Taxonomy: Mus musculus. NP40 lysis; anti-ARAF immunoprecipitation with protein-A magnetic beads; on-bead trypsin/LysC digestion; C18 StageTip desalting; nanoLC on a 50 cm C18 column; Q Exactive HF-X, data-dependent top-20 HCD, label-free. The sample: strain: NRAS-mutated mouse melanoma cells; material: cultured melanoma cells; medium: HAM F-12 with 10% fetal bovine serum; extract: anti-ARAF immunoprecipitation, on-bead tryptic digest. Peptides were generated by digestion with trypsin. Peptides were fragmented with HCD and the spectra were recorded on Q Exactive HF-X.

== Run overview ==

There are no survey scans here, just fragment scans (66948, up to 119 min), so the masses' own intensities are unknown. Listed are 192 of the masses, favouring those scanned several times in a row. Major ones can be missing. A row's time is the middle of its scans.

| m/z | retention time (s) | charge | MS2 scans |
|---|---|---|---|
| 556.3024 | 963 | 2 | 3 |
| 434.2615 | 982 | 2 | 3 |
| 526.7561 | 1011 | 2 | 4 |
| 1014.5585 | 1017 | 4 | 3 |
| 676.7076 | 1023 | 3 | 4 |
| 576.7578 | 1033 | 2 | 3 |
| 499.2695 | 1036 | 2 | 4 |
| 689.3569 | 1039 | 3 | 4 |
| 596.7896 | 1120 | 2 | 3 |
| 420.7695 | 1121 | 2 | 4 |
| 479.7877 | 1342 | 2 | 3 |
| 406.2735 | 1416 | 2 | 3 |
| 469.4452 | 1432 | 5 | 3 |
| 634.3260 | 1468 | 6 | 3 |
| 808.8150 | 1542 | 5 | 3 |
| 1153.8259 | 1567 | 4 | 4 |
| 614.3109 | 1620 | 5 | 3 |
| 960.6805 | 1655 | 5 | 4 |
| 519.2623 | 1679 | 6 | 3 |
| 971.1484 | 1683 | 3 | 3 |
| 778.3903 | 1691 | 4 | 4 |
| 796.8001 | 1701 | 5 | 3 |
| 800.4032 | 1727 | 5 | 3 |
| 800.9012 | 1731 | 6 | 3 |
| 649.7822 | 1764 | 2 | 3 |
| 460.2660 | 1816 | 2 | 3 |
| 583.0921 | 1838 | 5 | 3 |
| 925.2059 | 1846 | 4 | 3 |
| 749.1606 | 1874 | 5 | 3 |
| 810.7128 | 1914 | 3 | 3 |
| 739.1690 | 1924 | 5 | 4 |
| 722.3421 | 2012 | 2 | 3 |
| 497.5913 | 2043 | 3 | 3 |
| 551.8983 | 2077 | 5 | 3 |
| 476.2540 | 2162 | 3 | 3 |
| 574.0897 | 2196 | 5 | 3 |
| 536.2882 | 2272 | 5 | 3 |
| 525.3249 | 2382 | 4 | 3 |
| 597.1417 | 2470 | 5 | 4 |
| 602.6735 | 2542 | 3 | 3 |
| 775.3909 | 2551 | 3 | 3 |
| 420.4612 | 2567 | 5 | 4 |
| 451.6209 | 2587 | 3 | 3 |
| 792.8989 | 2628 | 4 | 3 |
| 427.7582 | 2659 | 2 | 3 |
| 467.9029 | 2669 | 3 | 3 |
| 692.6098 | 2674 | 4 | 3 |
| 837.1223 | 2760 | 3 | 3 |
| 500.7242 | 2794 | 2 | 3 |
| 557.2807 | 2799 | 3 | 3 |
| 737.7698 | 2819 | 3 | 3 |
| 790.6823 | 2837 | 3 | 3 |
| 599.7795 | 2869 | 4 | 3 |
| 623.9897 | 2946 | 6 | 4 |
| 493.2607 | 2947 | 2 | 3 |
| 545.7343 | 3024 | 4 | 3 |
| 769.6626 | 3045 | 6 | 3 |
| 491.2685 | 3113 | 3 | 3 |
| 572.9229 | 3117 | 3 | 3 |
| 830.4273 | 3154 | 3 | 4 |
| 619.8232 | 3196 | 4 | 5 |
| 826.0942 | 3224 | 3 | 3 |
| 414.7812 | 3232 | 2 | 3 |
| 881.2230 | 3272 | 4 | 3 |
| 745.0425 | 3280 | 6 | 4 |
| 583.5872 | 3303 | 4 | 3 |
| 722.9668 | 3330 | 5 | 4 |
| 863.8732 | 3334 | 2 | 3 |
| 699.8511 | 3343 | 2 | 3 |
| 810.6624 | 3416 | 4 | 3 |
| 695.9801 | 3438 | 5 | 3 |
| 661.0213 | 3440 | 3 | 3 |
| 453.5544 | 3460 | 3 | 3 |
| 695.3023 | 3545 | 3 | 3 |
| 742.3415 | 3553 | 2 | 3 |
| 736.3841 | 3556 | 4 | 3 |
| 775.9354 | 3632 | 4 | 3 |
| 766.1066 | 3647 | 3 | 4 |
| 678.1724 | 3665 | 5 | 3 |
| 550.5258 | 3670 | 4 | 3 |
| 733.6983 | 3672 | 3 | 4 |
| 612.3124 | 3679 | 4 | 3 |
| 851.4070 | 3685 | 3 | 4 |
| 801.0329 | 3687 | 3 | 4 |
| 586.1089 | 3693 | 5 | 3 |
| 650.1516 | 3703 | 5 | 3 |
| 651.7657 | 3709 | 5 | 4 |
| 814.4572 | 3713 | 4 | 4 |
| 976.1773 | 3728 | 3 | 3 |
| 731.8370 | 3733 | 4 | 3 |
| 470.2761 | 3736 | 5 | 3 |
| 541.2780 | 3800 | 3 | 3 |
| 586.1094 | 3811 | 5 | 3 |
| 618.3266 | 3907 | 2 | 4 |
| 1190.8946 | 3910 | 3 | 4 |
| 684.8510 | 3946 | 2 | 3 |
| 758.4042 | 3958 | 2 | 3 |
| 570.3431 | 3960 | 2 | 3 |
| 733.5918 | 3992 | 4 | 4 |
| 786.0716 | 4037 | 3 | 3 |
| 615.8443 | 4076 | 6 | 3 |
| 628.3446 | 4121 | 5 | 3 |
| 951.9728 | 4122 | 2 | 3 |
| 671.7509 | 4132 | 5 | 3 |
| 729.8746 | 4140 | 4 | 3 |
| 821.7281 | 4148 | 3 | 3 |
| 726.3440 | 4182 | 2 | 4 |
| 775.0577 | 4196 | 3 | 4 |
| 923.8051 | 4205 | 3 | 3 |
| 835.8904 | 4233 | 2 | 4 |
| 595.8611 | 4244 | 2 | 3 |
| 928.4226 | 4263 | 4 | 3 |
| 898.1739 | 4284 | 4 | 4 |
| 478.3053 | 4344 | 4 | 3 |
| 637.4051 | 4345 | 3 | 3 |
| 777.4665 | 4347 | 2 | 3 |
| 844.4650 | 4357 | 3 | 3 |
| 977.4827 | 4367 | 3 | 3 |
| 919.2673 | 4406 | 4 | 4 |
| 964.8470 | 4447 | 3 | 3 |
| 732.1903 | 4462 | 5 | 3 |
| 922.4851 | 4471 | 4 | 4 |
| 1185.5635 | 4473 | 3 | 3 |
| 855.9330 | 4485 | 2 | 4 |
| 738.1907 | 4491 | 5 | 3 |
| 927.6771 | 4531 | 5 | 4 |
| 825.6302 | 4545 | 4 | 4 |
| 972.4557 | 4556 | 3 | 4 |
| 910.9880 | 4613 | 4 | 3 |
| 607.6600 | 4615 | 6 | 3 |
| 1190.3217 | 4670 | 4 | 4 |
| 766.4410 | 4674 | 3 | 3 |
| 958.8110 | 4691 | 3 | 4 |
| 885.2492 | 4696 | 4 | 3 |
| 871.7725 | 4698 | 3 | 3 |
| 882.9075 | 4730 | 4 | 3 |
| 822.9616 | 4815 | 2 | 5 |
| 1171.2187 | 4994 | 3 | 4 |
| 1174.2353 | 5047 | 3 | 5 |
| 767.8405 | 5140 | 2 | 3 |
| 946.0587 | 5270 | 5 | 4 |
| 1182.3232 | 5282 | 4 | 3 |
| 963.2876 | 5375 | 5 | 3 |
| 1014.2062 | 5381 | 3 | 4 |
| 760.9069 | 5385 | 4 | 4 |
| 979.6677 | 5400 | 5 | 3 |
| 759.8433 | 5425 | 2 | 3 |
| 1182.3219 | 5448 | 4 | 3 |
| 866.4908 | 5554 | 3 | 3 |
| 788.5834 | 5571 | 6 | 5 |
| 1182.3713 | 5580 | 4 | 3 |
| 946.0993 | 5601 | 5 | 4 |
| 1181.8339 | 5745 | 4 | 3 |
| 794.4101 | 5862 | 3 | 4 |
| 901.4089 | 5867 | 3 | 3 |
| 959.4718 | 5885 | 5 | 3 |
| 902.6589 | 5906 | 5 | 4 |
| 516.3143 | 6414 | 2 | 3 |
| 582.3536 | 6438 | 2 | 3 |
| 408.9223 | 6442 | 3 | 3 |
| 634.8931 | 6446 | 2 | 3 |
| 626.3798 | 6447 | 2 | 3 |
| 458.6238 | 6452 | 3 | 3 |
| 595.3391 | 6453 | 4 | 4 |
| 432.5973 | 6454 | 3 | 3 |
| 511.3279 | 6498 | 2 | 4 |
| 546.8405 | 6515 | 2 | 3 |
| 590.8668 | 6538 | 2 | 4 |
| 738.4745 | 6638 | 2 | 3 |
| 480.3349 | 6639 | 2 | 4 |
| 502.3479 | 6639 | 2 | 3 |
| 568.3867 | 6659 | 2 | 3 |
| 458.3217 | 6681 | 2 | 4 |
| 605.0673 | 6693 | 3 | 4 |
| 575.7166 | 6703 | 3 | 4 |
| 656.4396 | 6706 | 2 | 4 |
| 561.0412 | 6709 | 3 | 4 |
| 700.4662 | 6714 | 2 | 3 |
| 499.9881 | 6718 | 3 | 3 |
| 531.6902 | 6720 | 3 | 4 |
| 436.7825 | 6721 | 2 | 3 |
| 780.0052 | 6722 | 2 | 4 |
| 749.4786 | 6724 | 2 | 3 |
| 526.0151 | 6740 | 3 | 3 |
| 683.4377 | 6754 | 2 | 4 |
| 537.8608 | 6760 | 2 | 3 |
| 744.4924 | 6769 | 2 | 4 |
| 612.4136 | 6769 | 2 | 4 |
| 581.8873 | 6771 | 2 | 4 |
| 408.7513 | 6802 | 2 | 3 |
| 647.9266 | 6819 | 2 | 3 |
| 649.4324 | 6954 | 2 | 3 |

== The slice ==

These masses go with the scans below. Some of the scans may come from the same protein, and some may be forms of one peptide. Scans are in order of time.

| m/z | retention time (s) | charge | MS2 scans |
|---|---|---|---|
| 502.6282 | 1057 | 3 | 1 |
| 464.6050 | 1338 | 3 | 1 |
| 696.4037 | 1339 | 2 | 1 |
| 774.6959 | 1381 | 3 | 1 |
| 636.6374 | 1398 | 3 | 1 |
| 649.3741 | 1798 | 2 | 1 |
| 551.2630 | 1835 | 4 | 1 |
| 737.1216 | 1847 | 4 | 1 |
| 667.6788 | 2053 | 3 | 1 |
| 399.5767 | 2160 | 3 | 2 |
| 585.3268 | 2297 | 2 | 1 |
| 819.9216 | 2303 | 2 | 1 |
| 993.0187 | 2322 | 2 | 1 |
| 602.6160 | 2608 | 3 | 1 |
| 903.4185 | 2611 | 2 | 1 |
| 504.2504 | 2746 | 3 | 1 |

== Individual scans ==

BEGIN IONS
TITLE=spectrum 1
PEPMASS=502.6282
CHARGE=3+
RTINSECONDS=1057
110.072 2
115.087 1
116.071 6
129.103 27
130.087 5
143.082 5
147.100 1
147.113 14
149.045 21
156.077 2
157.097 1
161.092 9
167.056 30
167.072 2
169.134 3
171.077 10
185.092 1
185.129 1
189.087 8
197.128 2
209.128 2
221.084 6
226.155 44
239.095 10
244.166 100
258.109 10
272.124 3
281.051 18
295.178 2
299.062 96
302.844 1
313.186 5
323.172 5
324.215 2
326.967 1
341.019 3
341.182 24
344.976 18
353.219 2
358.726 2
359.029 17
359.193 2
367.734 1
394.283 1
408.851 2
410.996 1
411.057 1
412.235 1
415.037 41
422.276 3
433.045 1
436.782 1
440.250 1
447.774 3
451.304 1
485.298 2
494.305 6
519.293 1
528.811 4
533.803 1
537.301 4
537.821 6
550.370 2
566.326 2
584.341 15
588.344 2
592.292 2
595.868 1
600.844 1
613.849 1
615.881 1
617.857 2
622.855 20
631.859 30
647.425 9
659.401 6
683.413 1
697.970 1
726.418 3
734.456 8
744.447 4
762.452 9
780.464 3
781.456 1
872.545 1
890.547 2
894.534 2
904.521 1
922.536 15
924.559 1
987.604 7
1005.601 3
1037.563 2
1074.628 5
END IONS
Peak annotations: 244.17 = y2, 226.16 = y2-H2O, 631.86 = b12++, 129.10 = y1-H2O, 341.18 = y3-H2O, 622.86 = b12-H2O++, 922.54 = b9, 584.34 = y5, 147.11 = y1, 258.11 = b3-H2O, 171.08 = b2-H2O, 161.09 = a2, 647.43 = internal-PKPKPV, 762.45 = y7-H2O, 189.09 = b2, 987.60 = y9-H2O, 494.31 = y9-H2O++, 659.40 = y12++, 313.19 = internal-SPK, 130.09 = y1-NH3, 537.30 = internal-PVPKD, 422.28 = internal-PKPV, 780.46 = y7, 726.42 = b7, 1005.60 = y9, 890.55 = y8-H2O, 359.19 = y3, 566.33 = y5-H2O, 295.18 = internal-SPK-H2O, 440.25 = internal-VPKD, 451.30 = internal-PKPK, 412.24 = b8++, 904.52 = b9-H2O, 615.88 = y11++, 683.41 = y6
Assignment: STSPKPKPVPKDPK
Match probability: 99%
Other possibilities: none
Source protein: E3 ubiquitin-protein ligase MYCBP2 (Mycbp2, Q7TPH6)

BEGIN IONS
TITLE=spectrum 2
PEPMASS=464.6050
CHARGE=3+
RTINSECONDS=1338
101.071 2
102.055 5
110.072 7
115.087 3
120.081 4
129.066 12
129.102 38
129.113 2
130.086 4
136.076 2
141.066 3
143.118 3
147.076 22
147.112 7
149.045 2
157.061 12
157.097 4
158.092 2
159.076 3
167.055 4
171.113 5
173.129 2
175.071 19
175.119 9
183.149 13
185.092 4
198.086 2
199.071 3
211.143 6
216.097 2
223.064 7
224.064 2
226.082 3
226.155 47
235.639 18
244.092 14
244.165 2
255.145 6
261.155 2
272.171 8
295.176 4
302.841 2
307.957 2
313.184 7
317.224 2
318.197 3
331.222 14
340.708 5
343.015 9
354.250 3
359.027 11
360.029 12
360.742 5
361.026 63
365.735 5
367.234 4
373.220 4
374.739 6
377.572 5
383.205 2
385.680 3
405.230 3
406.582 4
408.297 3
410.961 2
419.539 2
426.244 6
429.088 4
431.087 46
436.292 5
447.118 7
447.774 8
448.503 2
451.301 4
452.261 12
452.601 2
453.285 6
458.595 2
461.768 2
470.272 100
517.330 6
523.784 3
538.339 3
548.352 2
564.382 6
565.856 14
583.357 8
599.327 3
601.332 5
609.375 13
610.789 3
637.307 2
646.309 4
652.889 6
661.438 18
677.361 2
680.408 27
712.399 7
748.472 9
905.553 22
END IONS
Peak annotations: 470.27 = y4, 226.16 = internal-PK, 680.41 = y6, 147.08 = a2, 905.55 = y8, 175.07 = b2, 235.64 = y4++, 661.44 = internal-PKPKPL, 565.86 = y10++, 244.09 = b3-H2O, 609.38 = y11++, 183.15 = internal-PL-CO, 157.06 = b2-H2O, 452.26 = y4-H2O, 175.12 = y1, 272.17 = y2, 583.36 = y5, 712.40 = b7, 255.15 = y2-NH3, 211.14 = internal-PL, 517.33 = y9++, 453.29 = y8++, 652.89 = y12++, 340.71 = y6++, 436.29 = internal-PKPL, 377.57 = y10+++, 373.22 = y3, 406.58 = y11+++, 185.09 = internal-SP, 157.10 = internal-SP-CO, 451.30 = internal-PKPK, 405.23 = b8++, 354.25 = internal-KPK, 548.35 = internal-PKPKP, 461.77 = b9++, 158.09 = y1-NH3, 129.11 = imm(R)
Assignment: SSSPKPKPLPTPR
Match probability: 99%
Other possibilities: none
Source protein: E3 ubiquitin-protein ligase MYCBP2 (Mycbp2, Q7TPH6)

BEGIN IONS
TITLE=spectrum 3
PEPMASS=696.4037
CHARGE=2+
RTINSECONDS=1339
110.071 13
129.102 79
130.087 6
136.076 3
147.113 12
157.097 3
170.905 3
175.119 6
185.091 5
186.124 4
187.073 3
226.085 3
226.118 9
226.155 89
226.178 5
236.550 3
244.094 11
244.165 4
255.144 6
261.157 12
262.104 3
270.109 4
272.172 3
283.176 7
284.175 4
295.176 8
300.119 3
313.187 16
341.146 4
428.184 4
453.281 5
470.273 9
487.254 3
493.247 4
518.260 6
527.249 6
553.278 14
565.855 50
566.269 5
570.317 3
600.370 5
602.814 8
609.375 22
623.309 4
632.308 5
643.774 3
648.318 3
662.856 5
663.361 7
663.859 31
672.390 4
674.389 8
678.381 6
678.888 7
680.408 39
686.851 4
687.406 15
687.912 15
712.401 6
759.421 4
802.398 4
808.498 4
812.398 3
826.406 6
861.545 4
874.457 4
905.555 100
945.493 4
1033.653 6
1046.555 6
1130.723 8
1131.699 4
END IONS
Same neutral mass as scan 2, at another charge and at about the same time. Shared peaks include scan 2's y1, y2, y4, y6, y8, y8++, y10++ and y11++.
Peak annotations: 905.56 = y8, 565.86 = y10++, 680.41 = y6, 609.38 = y11++, 313.19 = internal-SPK, 687.91 = prec-H2O++ isotope, 687.41 = prec-H2O++, 244.09 = b3-H2O, 470.27 = y4, 1130.72 = y10, 295.18 = internal-SPK-H2O, 1033.65 = y9, 712.40 = b7, 255.14 = y2-NH3, 175.12 = y1, 600.37 = y11-H2O++, 453.28 = y8++, 341.15 = b4-H2O, 808.50 = y7, 272.17 = y2, 487.25 = b5, 262.10 = b3
Assignment: SSSPKPKPLPTPR
Match probability: 99%
Other possibilities: none
Source protein: E3 ubiquitin-protein ligase MYCBP2 (Mycbp2, Q7TPH6)

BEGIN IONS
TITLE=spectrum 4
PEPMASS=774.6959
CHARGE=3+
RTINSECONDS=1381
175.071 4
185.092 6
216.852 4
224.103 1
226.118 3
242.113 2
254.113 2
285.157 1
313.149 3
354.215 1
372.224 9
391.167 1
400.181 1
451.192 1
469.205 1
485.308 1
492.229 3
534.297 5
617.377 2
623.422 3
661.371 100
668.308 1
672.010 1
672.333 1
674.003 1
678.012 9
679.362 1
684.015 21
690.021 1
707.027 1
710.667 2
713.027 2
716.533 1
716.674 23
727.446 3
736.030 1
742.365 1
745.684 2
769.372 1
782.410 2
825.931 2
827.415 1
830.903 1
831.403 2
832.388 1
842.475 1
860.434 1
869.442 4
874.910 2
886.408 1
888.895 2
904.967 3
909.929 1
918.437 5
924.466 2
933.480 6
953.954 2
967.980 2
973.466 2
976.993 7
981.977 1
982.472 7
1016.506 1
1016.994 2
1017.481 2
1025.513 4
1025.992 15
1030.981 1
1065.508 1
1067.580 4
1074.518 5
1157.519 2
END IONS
Peak annotations: 716.67 = y20+++, 372.22 = y3, 982.47 = y18++, 976.99 = y19-H3PO4++, 933.48 = y18-H3PO4++, 1074.52 = y20++, 918.44 = y16++, 534.30 = y9++, 869.44 = y16-H3PO4++, 1025.51 = y20-H3PO4++, 1067.58 = y9, 175.07 = b2, 492.23 = b11-H2O++, 904.97 = y17-H3PO4++, 727.45 = y6, 313.15 = internal-PSGA, 825.93 = y15-H3PO4++, 953.95 = y17++, 831.40 = y14++, 1157.52 = b13-H3PO4, 973.47 = y18-H2O++, 254.11 = b3-H2O, 782.41 = y14-H3PO4++, 745.68 = y21+++, 242.11 = internal-PSG, 224.10 = internal-PSG-H2O, 400.18 = internal-PSGAS, 1065.51 = y20-H2O++, 842.48 = y7, 909.93 = y16-NH3++, 485.31 = y4, 354.22 = y3-H2O, 469.21 = b6-H2O
Assignment: SSPSGASSPRSSS[Phospho]PQDKNLPQK
Match probability: 55%
Other possibilities: SSPSGASSPRS[Phospho]SSPQDKNLPQK (30%); SSPSGASSPRSS[Phospho]SPQDKNLPQK (10%)
Source protein: E3 ubiquitin-protein ligase MYCBP2 (Mycbp2, Q7TPH6)

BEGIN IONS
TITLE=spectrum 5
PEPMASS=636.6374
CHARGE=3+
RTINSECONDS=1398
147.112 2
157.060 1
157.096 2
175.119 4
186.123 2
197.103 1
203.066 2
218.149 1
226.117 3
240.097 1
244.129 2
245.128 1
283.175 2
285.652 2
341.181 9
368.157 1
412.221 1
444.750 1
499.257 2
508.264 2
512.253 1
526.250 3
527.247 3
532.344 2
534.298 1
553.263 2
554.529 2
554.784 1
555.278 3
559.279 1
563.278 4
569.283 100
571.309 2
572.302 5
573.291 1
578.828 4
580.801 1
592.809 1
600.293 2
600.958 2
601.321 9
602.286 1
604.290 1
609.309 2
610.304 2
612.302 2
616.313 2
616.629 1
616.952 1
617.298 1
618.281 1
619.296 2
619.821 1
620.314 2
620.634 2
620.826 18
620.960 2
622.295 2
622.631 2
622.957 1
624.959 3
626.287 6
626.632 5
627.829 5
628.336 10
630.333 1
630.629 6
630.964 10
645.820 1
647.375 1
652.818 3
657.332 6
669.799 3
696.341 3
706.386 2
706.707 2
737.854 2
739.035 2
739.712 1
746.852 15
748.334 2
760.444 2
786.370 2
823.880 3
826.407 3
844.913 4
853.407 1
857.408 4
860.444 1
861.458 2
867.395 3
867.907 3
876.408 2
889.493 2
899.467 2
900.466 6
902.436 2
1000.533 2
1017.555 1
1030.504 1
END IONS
Peak annotations: 569.28 = y17+++, 746.85 = b15++, 630.96 = prec-NH3+++, 626.29 = b12++, 630.63 = prec-H2O+++, 657.33 = y7, 175.12 = y1, 857.41 = y9, 844.91 = y17-NH3++, 696.34 = y14++, 867.40 = b18++, 526.25 = b10++, 669.80 = b13++, 823.88 = b17++, 652.82 = y13++, 553.26 = y6-NH3, 748.33 = b8, 600.29 = y12-H2O++, 786.37 = y8, 203.07 = b2, 609.31 = y12++, 285.65 = y6++, 737.85 = y15-H2O++, 902.44 = y18-NH3++, 245.13 = y2-NH3, 853.41 = y17++, 580.80 = y11++
Assignment: SDGRTSSGFRAESPGPGSR
Match probability: 99%
Other possibilities: none
Source protein: E3 ubiquitin-protein ligase MYCBP2 (Mycbp2, Q7TPH6)

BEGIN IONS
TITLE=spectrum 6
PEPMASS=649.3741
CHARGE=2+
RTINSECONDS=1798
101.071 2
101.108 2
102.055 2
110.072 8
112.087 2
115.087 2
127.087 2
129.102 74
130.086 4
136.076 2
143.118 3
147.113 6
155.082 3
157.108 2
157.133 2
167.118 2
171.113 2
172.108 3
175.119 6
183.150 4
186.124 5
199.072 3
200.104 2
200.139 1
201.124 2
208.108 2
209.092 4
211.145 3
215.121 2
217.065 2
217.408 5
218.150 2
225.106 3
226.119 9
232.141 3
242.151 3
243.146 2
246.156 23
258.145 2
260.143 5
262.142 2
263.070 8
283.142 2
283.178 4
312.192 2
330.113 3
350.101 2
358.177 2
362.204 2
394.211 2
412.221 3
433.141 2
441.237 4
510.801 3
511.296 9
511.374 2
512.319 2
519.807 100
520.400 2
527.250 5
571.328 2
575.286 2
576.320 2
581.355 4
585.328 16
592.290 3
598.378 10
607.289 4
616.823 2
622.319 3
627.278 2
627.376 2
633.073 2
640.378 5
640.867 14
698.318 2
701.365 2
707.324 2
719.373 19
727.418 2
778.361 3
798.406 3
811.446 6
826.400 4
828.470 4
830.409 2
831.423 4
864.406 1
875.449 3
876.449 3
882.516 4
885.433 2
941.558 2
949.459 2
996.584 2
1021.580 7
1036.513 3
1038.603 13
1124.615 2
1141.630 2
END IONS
Peak annotations: 519.81 = y9++, 585.33 = y10++, 640.87 = prec-NH3++, 1038.60 = y9, 598.38 = y5, 511.30 = y9-NH3++, 1021.58 = y9-NH3, 175.12 = y1, 811.45 = y7-NH3, 260.14 = b2, 828.47 = y7, 441.24 = internal-PLTE, 581.36 = y5-NH3, 232.14 = y2, 510.80 = y9-H2O++, 727.42 = y6, 157.11 = y1-H2O, 571.33 = b5, 102.06 = imm(E), 112.09 = imm(R-NH3), 101.11 = a1, 312.19 = internal-PLT, 576.32 = y10-H2O++, 941.56 = y8
Assignment: KMPLTEPLRGR
Match probability: 99%
Other possibilities: none
Source protein: E3 ubiquitin-protein ligase MYCBP2 (Mycbp2, Q7TPH6)

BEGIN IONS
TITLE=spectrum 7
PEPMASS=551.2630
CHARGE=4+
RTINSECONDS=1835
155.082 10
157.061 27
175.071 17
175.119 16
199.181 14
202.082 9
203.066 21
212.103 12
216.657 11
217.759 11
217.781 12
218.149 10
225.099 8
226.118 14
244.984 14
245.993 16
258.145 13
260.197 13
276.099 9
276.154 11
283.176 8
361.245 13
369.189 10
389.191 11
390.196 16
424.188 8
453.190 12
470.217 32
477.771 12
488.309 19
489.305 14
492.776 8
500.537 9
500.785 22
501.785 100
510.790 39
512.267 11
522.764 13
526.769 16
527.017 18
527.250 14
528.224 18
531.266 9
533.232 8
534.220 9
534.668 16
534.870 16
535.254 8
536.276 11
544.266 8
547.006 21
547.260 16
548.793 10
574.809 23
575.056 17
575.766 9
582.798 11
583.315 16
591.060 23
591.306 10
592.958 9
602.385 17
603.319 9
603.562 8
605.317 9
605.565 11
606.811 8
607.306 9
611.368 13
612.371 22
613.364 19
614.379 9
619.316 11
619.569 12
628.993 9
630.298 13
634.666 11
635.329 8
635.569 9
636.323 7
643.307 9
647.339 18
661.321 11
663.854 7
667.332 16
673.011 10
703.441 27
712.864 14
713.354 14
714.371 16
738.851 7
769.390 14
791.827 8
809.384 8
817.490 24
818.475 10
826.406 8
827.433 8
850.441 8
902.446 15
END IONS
Peak annotations: 470.22 = b9-H3PO4++, 703.44 = y6, 817.49 = y7, 574.81 = y10-NH3++, 547.01 = prec-NH3++++, 203.07 = b2, 527.02 = prec-H3PO4++++ isotope, 602.39 = y5, 175.07 = a2, 583.32 = y10++, 547.26 = prec-NH3++++ isotope, 667.33 = y17+++, 526.77 = prec-H3PO4++++, 489.31 = y4, 361.25 = y3, 260.20 = y2, 477.77 = y8++, 534.22 = b14+++, 575.77 = b11-H3PO4++, 500.54 = b13+++, 791.83 = b14-H2O++
Assignment: SDSHSRSLS[Phospho]PNHNTLQTLK
Match probability: 65%
Other possibilities: SDSHSRS[Phospho]LSPNHNTLQTLK (10%); SDSHS[Phospho]RSLSPNHNTLQTLK (10%); SDS[Phospho]HSRSLSPNHNTLQTLK (5%)
Source protein: E3 ubiquitin-protein ligase MYCBP2 (Mycbp2, Q7TPH6)

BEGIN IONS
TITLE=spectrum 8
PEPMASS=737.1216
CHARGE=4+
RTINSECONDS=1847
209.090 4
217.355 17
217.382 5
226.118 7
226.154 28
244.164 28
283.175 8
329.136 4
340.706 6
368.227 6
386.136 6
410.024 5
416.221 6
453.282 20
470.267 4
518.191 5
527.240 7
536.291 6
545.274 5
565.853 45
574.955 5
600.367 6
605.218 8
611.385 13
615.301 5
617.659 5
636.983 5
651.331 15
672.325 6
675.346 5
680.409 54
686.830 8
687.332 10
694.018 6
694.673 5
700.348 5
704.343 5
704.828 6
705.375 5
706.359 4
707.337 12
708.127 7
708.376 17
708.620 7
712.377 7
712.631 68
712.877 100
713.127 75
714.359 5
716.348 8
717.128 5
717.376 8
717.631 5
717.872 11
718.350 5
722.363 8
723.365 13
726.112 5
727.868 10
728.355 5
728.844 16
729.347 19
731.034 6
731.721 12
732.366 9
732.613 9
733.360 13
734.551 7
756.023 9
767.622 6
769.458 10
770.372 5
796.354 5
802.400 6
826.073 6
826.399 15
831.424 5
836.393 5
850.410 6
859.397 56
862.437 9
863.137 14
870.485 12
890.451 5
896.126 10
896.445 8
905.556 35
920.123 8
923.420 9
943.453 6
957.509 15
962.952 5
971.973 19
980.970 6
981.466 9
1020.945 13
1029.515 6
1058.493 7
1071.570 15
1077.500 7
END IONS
Relative to scan 2, this peptide measures about 1553.66 Da heavier. Recurring here: scan 2's y4, y6, y6++, y8, y8++ and y10++.
Peak annotations: 712.88 = prec-H3PO4++++ isotope, 713.13 = prec-H3PO4++++ 2nd isotope, 712.63 = prec-H3PO4++++, 859.40 = b18-H3PO4++, 680.41 = y6, 565.85 = y10++, 905.56 = y8, 453.28 = y8++, 971.97 = b20-H3PO4++, 729.35 = b15-NH3++, 728.84 = b15-H2O++, 1020.95 = b20++, 707.34 = b7, 727.87 = y13-NH3++, 923.42 = b9, 756.02 = b22+++, 732.61 = prec-H2O++++, 283.18 = y5-H2O++, 1077.50 = b11, 600.37 = y11-H3PO4++, 340.71 = y6++, 826.07 = b24+++, 836.39 = b8, 470.27 = y4
Assignment: TSSGFRAESPGPGSRSSS[Phospho]PKPKPLPTPR
Match probability: 75%
Other possibilities: TSSGFRAESPGPGS[Phospho]RSSSPKPKPLPTPR (5%)
Source protein: E3 ubiquitin-protein ligase MYCBP2 (Mycbp2, Q7TPH6), if the peptide is right

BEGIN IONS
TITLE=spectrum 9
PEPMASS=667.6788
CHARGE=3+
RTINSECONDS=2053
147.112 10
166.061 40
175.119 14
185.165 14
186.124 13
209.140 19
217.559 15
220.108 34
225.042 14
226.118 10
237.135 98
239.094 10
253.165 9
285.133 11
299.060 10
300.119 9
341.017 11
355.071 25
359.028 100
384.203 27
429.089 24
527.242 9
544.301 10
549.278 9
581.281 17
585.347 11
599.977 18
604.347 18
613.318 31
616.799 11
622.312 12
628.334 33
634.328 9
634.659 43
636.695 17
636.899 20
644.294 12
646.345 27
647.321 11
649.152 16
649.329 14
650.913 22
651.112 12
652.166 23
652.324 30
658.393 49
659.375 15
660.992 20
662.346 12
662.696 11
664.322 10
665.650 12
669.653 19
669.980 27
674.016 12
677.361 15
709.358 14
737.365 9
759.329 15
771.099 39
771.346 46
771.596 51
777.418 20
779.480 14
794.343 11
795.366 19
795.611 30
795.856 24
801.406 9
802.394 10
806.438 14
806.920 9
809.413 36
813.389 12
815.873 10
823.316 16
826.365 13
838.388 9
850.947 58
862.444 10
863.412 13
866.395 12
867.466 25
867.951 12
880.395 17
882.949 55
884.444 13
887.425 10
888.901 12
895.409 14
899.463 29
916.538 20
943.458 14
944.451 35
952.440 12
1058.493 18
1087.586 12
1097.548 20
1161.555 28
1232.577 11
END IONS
Peak annotations: 237.14 = b2, 850.95 = y15-CH4SO++, 882.95 = y15++, 634.66 = y16+++, 809.41 = y14++, 1161.56 = y9, 646.35 = prec-CH4SO+++, 384.20 = b3, 777.42 = y14-CH4SO++, 209.14 = a2, 581.28 = y9++, 823.32 = y6, 759.33 = y6-CH4SO, 677.36 = y12-CH4SO++, 709.36 = y12++, 175.12 = y1, 644.29 = y5-CH4SO, 616.80 = y10++, 887.43 = y7-CH4SO, 549.28 = y9-CH4SO++
Assignment: VHFSIGKAPLKDEQEM[Oxidation]R
Match probability: 90%
Other possibilities: none
Source protein: E3 ubiquitin-protein ligase MYCBP2 (Mycbp2, Q7TPH6)

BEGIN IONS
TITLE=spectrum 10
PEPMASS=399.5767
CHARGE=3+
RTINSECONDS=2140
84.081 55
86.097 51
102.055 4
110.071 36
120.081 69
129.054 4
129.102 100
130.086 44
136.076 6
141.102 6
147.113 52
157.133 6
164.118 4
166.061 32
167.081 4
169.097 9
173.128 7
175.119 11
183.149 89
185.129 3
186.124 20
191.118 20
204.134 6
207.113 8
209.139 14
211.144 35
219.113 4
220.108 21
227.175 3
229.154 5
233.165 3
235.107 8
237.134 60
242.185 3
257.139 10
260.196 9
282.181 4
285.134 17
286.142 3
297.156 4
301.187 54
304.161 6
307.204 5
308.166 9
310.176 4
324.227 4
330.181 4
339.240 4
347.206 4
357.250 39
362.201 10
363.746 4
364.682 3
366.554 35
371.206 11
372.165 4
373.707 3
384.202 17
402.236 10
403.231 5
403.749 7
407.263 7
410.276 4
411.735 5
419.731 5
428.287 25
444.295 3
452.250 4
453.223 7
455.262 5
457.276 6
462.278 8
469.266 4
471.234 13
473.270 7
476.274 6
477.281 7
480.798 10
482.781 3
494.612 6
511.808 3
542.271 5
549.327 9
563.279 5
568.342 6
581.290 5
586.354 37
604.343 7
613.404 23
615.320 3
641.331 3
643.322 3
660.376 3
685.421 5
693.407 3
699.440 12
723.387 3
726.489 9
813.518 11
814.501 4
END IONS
Relative to scan 9, this peptide measures about 804.31 Da lighter. The peaks in common include scan 9's b2 and b3. Shifted by that mass, divided by the ion's charge: scan 9's y9 to 357.25 (y3 here), y12++ to 307.20 (y6++ here), y14++ to 407.26 (y8++ here), y15++ to 480.80 (y9++ here), y16+++ to 366.55 (y10+++ here).
Peak annotations: 129.10 = y1-H2O, 120.08 = imm(F), 237.13 = b2, 84.08 = imm(K-NH3), 147.11 = y1, 86.10 = imm(L/I), 130.09 = y1-NH3, 357.25 = y3, 110.07 = imm(H), 366.55 = y10+++, 428.29 = y4, 613.40 = y6, 384.20 = b3, 209.14 = a2, 471.23 = b4, 813.52 = y8, 480.80 = y9++, 260.20 = y2, 549.33 = y10++, 726.49 = y7, 453.22 = b4-H2O, 407.26 = y8++, 411.74 = b8-H2O++, 307.20 = y6++, 410.28 = y4-H2O, 372.17 = internal-HFS, 282.18 = internal-APL, 469.27 = b9++, 363.75 = y7++, 339.24 = y3-H2O, 242.19 = y2-H2O
Assignment: VHFSIGKAPLK
Match probability: 99%
Other possibilities: none
Source protein: E3 ubiquitin-protein ligase MYCBP2 (Mycbp2, Q7TPH6)

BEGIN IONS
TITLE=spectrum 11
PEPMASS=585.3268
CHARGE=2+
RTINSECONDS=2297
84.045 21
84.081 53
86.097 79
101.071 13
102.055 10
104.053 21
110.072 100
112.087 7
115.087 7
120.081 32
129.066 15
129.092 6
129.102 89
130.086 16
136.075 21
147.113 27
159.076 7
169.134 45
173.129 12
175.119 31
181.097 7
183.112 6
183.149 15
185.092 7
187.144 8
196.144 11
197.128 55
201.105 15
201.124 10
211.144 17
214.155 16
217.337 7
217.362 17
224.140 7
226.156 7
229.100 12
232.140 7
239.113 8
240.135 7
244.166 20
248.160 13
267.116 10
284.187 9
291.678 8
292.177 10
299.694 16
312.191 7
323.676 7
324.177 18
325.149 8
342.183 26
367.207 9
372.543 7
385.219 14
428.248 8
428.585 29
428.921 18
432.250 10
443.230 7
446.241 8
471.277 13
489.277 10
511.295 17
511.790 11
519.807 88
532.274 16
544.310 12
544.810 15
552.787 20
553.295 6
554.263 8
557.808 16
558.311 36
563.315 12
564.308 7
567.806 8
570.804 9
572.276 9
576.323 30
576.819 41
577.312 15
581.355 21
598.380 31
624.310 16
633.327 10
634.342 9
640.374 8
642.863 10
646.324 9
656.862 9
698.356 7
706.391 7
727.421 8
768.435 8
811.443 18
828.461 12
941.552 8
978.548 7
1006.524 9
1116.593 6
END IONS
Compared with scan 6, this peptide measures about 128.09 Da lighter. Shared peaks include scan 6's y1, y2, y5, y6, y7, y8 and y9++. Moved by the same mass: that scan's b5 to 443.23 (b4 here).
Peak annotations: 519.81 = y9++, 86.10 = imm(L/I), 576.82 = prec-NH3++, 598.38 = y5, 175.12 = y1, 576.32 = prec-H2O++, 342.18 = b3, 581.36 = y5-NH3, 84.05 = imm(E-H2O), 104.05 = imm(M), 324.18 = b3-H2O, 811.44 = y7-NH3, 511.30 = y9-NH3++, 299.69 = y5++, 201.11 = a2, 471.28 = y8++, 828.46 = y7, 229.10 = b2, 102.06 = imm(E), 572.28 = b5, 941.55 = y8, 727.42 = y6, 554.26 = b5-H2O, 112.09 = imm(R-NH3), 232.14 = y2, 443.23 = b4, 312.19 = internal-PLT
Assignment: MPLTEPLRGR
Match probability: 99%
Other possibilities: none
Source protein: E3 ubiquitin-protein ligase MYCBP2 (Mycbp2, Q7TPH6)

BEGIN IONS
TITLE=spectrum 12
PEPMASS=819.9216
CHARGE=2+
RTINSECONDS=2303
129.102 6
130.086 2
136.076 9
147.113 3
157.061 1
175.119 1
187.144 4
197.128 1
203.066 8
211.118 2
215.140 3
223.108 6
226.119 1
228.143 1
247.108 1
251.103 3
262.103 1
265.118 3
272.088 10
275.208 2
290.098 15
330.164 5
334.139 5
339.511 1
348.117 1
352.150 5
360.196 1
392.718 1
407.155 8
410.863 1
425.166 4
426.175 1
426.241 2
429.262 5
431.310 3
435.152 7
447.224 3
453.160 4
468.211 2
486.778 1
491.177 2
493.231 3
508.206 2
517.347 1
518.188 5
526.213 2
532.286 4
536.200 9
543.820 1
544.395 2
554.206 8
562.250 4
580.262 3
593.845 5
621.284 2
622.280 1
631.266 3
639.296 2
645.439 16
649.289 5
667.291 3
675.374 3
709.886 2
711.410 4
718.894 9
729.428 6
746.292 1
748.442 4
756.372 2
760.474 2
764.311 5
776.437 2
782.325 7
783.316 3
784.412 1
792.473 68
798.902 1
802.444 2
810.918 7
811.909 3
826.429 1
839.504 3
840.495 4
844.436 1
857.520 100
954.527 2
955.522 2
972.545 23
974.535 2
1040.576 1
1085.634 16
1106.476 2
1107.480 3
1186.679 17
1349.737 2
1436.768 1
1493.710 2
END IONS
Peak annotations: 857.52 = y7, 972.55 = y8, 1186.68 = y10, 1085.63 = y9, 645.44 = y5, 290.10 = b3, 272.09 = b3-H2O, 536.20 = b5-H2O, 718.89 = y12++, 136.08 = imm(Y), 203.07 = b2, 554.21 = b5, 782.33 = b7, 435.15 = b4-H2O, 810.92 = prec-H2O++, 129.10 = y1-H2O, 223.11 = internal-SY-CO, 764.31 = b7-H2O, 352.15 = internal-SYT, 429.26 = y7++, 649.29 = b6-H2O, 330.16 = internal-TLD, 593.85 = y10++, 334.14 = internal-SYT-H2O, 711.41 = internal-PDTLRK, 425.17 = a4, 187.14 = internal-TL-CO, 453.16 = b4, 840.50 = y7-NH3, 493.23 = internal-YTLD, 839.50 = y7-H2O, 251.10 = internal-SY, 265.12 = internal-YT, 431.31 = y3, 147.11 = y1, 667.29 = b6, 215.14 = internal-TL, 675.37 = y11++, 544.40 = y4, 526.21 = a5, 954.53 = y8-H2O, 955.52 = y8-NH3, 1349.74 = y11, 760.47 = y6, 709.89 = y12-H2O++, 275.21 = y2, 130.09 = y1-NH3, 639.30 = a6, 262.10 = a3, 1436.77 = y12, 486.78 = y8++, 247.11 = internal-YT-H2O, 197.13 = internal-TL-H2O
Assignment: SDSYTLDPDTLRKK
Match probability: 99%
Other possibilities: none
Source protein: E3 ubiquitin-protein ligase MYCBP2 (Mycbp2, Q7TPH6)

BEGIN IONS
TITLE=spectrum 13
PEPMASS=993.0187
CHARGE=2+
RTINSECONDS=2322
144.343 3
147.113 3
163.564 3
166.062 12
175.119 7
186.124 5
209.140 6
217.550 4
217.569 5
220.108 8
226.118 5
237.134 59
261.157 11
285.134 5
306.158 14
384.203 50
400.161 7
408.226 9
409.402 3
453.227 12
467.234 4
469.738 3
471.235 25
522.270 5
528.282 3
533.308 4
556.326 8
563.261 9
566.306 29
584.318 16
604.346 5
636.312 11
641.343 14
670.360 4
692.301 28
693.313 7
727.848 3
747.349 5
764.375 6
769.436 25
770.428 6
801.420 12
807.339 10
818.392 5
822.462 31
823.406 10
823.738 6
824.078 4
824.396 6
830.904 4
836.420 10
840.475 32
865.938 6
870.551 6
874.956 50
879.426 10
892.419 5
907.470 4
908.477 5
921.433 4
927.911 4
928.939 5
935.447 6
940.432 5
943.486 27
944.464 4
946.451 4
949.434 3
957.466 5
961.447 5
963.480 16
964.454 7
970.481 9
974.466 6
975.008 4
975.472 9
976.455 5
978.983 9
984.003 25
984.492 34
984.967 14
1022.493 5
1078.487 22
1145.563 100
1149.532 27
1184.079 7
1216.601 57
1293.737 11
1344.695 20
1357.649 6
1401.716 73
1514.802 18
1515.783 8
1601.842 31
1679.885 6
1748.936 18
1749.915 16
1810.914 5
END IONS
Relative to scan 9, this peptide measures about 15.99 Da lighter. Recurring here: that scan's b2, b3 and y1. Shifted by that mass, divided by the ion's charge: scan 9's y6 to 807.34, y9 to 1145.56, y14++ to 801.42, y15++ to 874.96.
Peak annotations: 1145.56 = y9, 1401.72 = y12, 237.13 = b2, 1216.60 = y10, 384.20 = b3, 874.96 = y15++, 840.48 = b8, 822.46 = b8-H2O, 1601.84 = y14, 566.31 = b5-H2O, 692.30 = y5, 943.49 = y16++, 984.00 = prec-H2O++, 769.44 = b7, 471.24 = b4, 1344.70 = y11, 1514.80 = y13, 584.32 = b5, 306.16 = y2, 641.34 = b6, 801.42 = y14++, 453.23 = b4-H2O, 1293.74 = b12, 807.34 = y6, 563.26 = y4, 556.33 = a5, 175.12 = y1, 209.14 = a2, 1679.89 = b15, 285.13 = internal-HF, 186.12 = internal-GK, 1810.91 = b16
Assignment: VHFSIGKAPLKDEQEMR
Match probability: 99%
Other possibilities: none
Source protein: E3 ubiquitin-protein ligase MYCBP2 (Mycbp2, Q7TPH6)

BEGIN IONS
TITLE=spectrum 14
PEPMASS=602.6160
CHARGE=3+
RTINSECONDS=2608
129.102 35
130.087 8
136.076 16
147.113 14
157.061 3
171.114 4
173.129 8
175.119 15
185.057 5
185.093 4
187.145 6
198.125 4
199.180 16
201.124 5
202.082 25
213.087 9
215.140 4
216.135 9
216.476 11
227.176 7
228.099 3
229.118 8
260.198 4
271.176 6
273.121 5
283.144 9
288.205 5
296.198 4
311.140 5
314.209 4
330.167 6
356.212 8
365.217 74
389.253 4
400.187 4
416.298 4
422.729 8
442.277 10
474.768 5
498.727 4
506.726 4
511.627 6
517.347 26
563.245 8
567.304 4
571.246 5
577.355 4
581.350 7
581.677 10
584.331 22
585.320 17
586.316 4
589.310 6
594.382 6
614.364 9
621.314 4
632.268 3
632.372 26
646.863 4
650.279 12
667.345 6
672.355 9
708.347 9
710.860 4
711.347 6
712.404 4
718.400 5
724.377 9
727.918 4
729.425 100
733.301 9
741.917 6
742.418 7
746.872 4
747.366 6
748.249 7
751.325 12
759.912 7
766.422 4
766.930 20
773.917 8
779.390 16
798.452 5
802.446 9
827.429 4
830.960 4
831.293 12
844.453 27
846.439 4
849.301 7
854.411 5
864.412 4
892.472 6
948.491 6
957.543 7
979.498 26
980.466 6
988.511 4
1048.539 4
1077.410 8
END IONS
Peak annotations: 729.43 = y6, 365.22 = y6++, 129.10 = y1-H2O, 844.45 = y7, 632.37 = y5, 517.35 = y4, 136.08 = imm(Y), 147.11 = y1, 751.33 = b7-H3PO4, 831.29 = b7-H2O, 650.28 = b6-H3PO4, 614.36 = y5-H2O, 216.14 = b2, 213.09 = internal-DP, 1077.41 = b9, 130.09 = y1-NH3, 422.73 = y7++, 229.12 = internal-LD, 356.21 = y6-H2O++, 849.30 = b7, 748.25 = b6, 957.54 = y8, 330.17 = internal-TLD, 187.15 = internal-TL-CO, 201.12 = internal-LD-CO, 746.87 = y13-H3PO4++, 185.09 = internal-DP-CO, 416.30 = y3, 400.19 = b4-H3PO4, 198.13 = b2-H2O, 864.41 = b8-H3PO4, 712.40 = y6-NH3, 827.43 = y7-NH3, 215.14 = internal-TL
Assignment: SKS[Phospho]DSYTLDPDTLRK
Match probability: 80%
Other possibilities: SKSDS[Phospho]YTLDPDTLRK (20%)
Source protein: E3 ubiquitin-protein ligase MYCBP2 (Mycbp2, Q7TPH6)

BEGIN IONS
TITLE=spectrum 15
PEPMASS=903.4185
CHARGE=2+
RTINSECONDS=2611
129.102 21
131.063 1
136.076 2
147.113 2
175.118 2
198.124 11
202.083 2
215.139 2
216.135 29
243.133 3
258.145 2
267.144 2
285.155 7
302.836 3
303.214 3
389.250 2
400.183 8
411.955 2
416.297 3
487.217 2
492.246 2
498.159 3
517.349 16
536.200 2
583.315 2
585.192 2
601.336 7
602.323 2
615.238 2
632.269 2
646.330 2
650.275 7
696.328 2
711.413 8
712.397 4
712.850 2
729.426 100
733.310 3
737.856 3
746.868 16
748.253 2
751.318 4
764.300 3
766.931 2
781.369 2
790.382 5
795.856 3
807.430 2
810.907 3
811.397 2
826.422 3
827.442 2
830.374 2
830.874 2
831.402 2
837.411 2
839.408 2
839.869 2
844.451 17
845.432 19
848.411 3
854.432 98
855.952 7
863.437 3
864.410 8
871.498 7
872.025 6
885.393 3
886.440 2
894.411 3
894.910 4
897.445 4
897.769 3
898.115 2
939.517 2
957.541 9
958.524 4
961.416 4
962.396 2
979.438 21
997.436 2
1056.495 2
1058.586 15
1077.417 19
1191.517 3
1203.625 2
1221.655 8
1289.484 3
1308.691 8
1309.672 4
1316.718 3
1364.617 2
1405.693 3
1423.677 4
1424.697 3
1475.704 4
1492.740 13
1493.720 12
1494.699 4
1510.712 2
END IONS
Peak annotations: 729.43 = y6, 854.43 = prec-H3PO4++, 216.14 = b2, 979.44 = b9-H3PO4, 129.10 = y1-H2O, 1077.42 = b9, 844.45 = y7, 517.35 = y4, 746.87 = y13-H3PO4++, 1058.59 = y9, 1492.74 = y13-H3PO4, 198.12 = b2-H2O, 957.54 = y8, 400.18 = b4-H3PO4, 711.41 = y6-H2O, 864.41 = b8-H3PO4, 1308.69 = y11, 1221.66 = y10, 285.16 = b3-H3PO4, 650.28 = b6-H3PO4, 894.91 = prec-NH3++, 712.40 = y6-NH3, 751.32 = b7-H3PO4, 894.41 = prec-H2O++, 303.21 = y2, 795.86 = y13++, 1289.48 = b11, 416.30 = y3, 1191.52 = b11-H3PO4, 810.91 = y14-H3PO4++, 498.16 = b4, 1405.69 = y12-H2O, 781.37 = b14-H3PO4++, 215.14 = internal-TL, 748.25 = b6, 646.33 = y11-NH3++, 602.32 = y10-H2O++, 962.40 = b8, 1203.63 = y10-H2O, 487.22 = b5-H3PO4, 147.11 = y1, 939.52 = y8-H2O, 585.19 = b5, 136.08 = imm(Y), 830.87 = b14++ isotope, 830.37 = b14++
Assignment: SKS[Phospho]DSYTLDPDTLRK
Match probability: 98%
Other possibilities: none
Source protein: E3 ubiquitin-protein ligase MYCBP2 (Mycbp2, Q7TPH6)

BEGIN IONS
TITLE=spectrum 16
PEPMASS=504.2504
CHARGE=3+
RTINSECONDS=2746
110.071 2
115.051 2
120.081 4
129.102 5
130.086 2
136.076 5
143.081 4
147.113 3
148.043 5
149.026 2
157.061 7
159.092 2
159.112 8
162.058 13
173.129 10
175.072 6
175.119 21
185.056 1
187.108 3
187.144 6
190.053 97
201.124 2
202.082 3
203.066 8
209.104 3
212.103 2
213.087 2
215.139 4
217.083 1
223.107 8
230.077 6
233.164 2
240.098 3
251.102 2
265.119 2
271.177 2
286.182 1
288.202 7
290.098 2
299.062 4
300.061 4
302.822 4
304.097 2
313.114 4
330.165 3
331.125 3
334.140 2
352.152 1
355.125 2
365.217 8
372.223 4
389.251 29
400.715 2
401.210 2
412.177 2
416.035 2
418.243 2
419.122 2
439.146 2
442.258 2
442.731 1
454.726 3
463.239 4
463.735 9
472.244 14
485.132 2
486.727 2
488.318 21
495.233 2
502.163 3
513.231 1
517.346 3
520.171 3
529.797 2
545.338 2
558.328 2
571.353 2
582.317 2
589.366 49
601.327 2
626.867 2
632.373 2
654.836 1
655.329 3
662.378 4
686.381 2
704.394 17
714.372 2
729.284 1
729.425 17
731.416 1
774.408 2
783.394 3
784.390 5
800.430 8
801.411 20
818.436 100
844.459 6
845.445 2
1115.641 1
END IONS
Relative to scan 12, this peptide measures about 128.10 Da lighter. Recurring here: scan 12's b2, b3 and y1. Shifted by that mass, divided by the ion's charge: that scan's y5 to 517.35 (y4 here), y6 to 632.37 (y5 here), y7 to 729.43 (y6 here), y7++ to 365.22 (y6++ here), y8 to 844.46 (y7 here).
Peak annotations: 729.43 = y6, 365.22 = y6++, 203.07 = b2, 844.46 = y7, 175.07 = a2, 136.08 = imm(Y), 129.10 = y1-H2O, 147.11 = y1, 517.35 = y4, 632.37 = y5, 130.09 = y1-NH3, 529.80 = y9++, 290.10 = b3, 654.84 = y11++, 185.06 = b2-H2O
Assignment: SDSYTLDPDTLRK
Match probability: 90%
Other possibilities: none
Source protein: E3 ubiquitin-protein ligase MYCBP2 (Mycbp2, Q7TPH6)

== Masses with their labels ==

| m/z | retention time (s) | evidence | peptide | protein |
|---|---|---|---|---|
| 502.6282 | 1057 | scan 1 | STSPKPKPVPKDPK | Mycbp2 |
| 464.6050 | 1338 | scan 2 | SSSPKPKPLPTPR | Mycbp2 |
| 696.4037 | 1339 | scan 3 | SSSPKPKPLPTPR | Mycbp2 |
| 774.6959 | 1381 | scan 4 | SSPSGASSPRSSS[Phospho]PQDKNLPQK (site uncertain) | Mycbp2 |
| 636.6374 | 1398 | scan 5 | SDGRTSSGFRAESPGPGSR | Mycbp2 |
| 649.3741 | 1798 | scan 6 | KMPLTEPLRGR | Mycbp2 |
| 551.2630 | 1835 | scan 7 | SDSHSRSLS[Phospho]PNHNTLQTLK (site uncertain) | Mycbp2 |
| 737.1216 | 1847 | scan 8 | TSSGFRAESPGPGSRSSS[Phospho]PKPKPLPTPR (uncertain) | Mycbp2, if the peptide is right |
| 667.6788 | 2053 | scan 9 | VHFSIGKAPLKDEQEM[Oxidation]R | Mycbp2 |
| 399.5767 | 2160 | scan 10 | VHFSIGKAPLK | Mycbp2 |
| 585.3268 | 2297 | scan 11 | MPLTEPLRGR | Mycbp2 |
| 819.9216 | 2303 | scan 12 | SDSYTLDPDTLRKK | Mycbp2 |
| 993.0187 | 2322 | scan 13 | VHFSIGKAPLKDEQEMR | Mycbp2 |
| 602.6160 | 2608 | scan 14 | SKS[Phospho]DSYTLDPDTLRK (site uncertain) | Mycbp2 |
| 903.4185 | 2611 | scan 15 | SKS[Phospho]DSYTLDPDTLRK | Mycbp2 |
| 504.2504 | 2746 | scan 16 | SDSYTLDPDTLRK | Mycbp2 |

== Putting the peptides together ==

- Scans 1, 2, 3, 4, 5, 6, 7, 9, 10, 11, 12, 13, 14, 15 and 16: 12 peptides of E3 ubiquitin-protein ligase MYCBP2 (Mycbp2, Q7TPH6). These scans cover residues 2853-2925, 2941-2981 and 3039-3055 of its 4749 residues. Scan 8 may belong here too.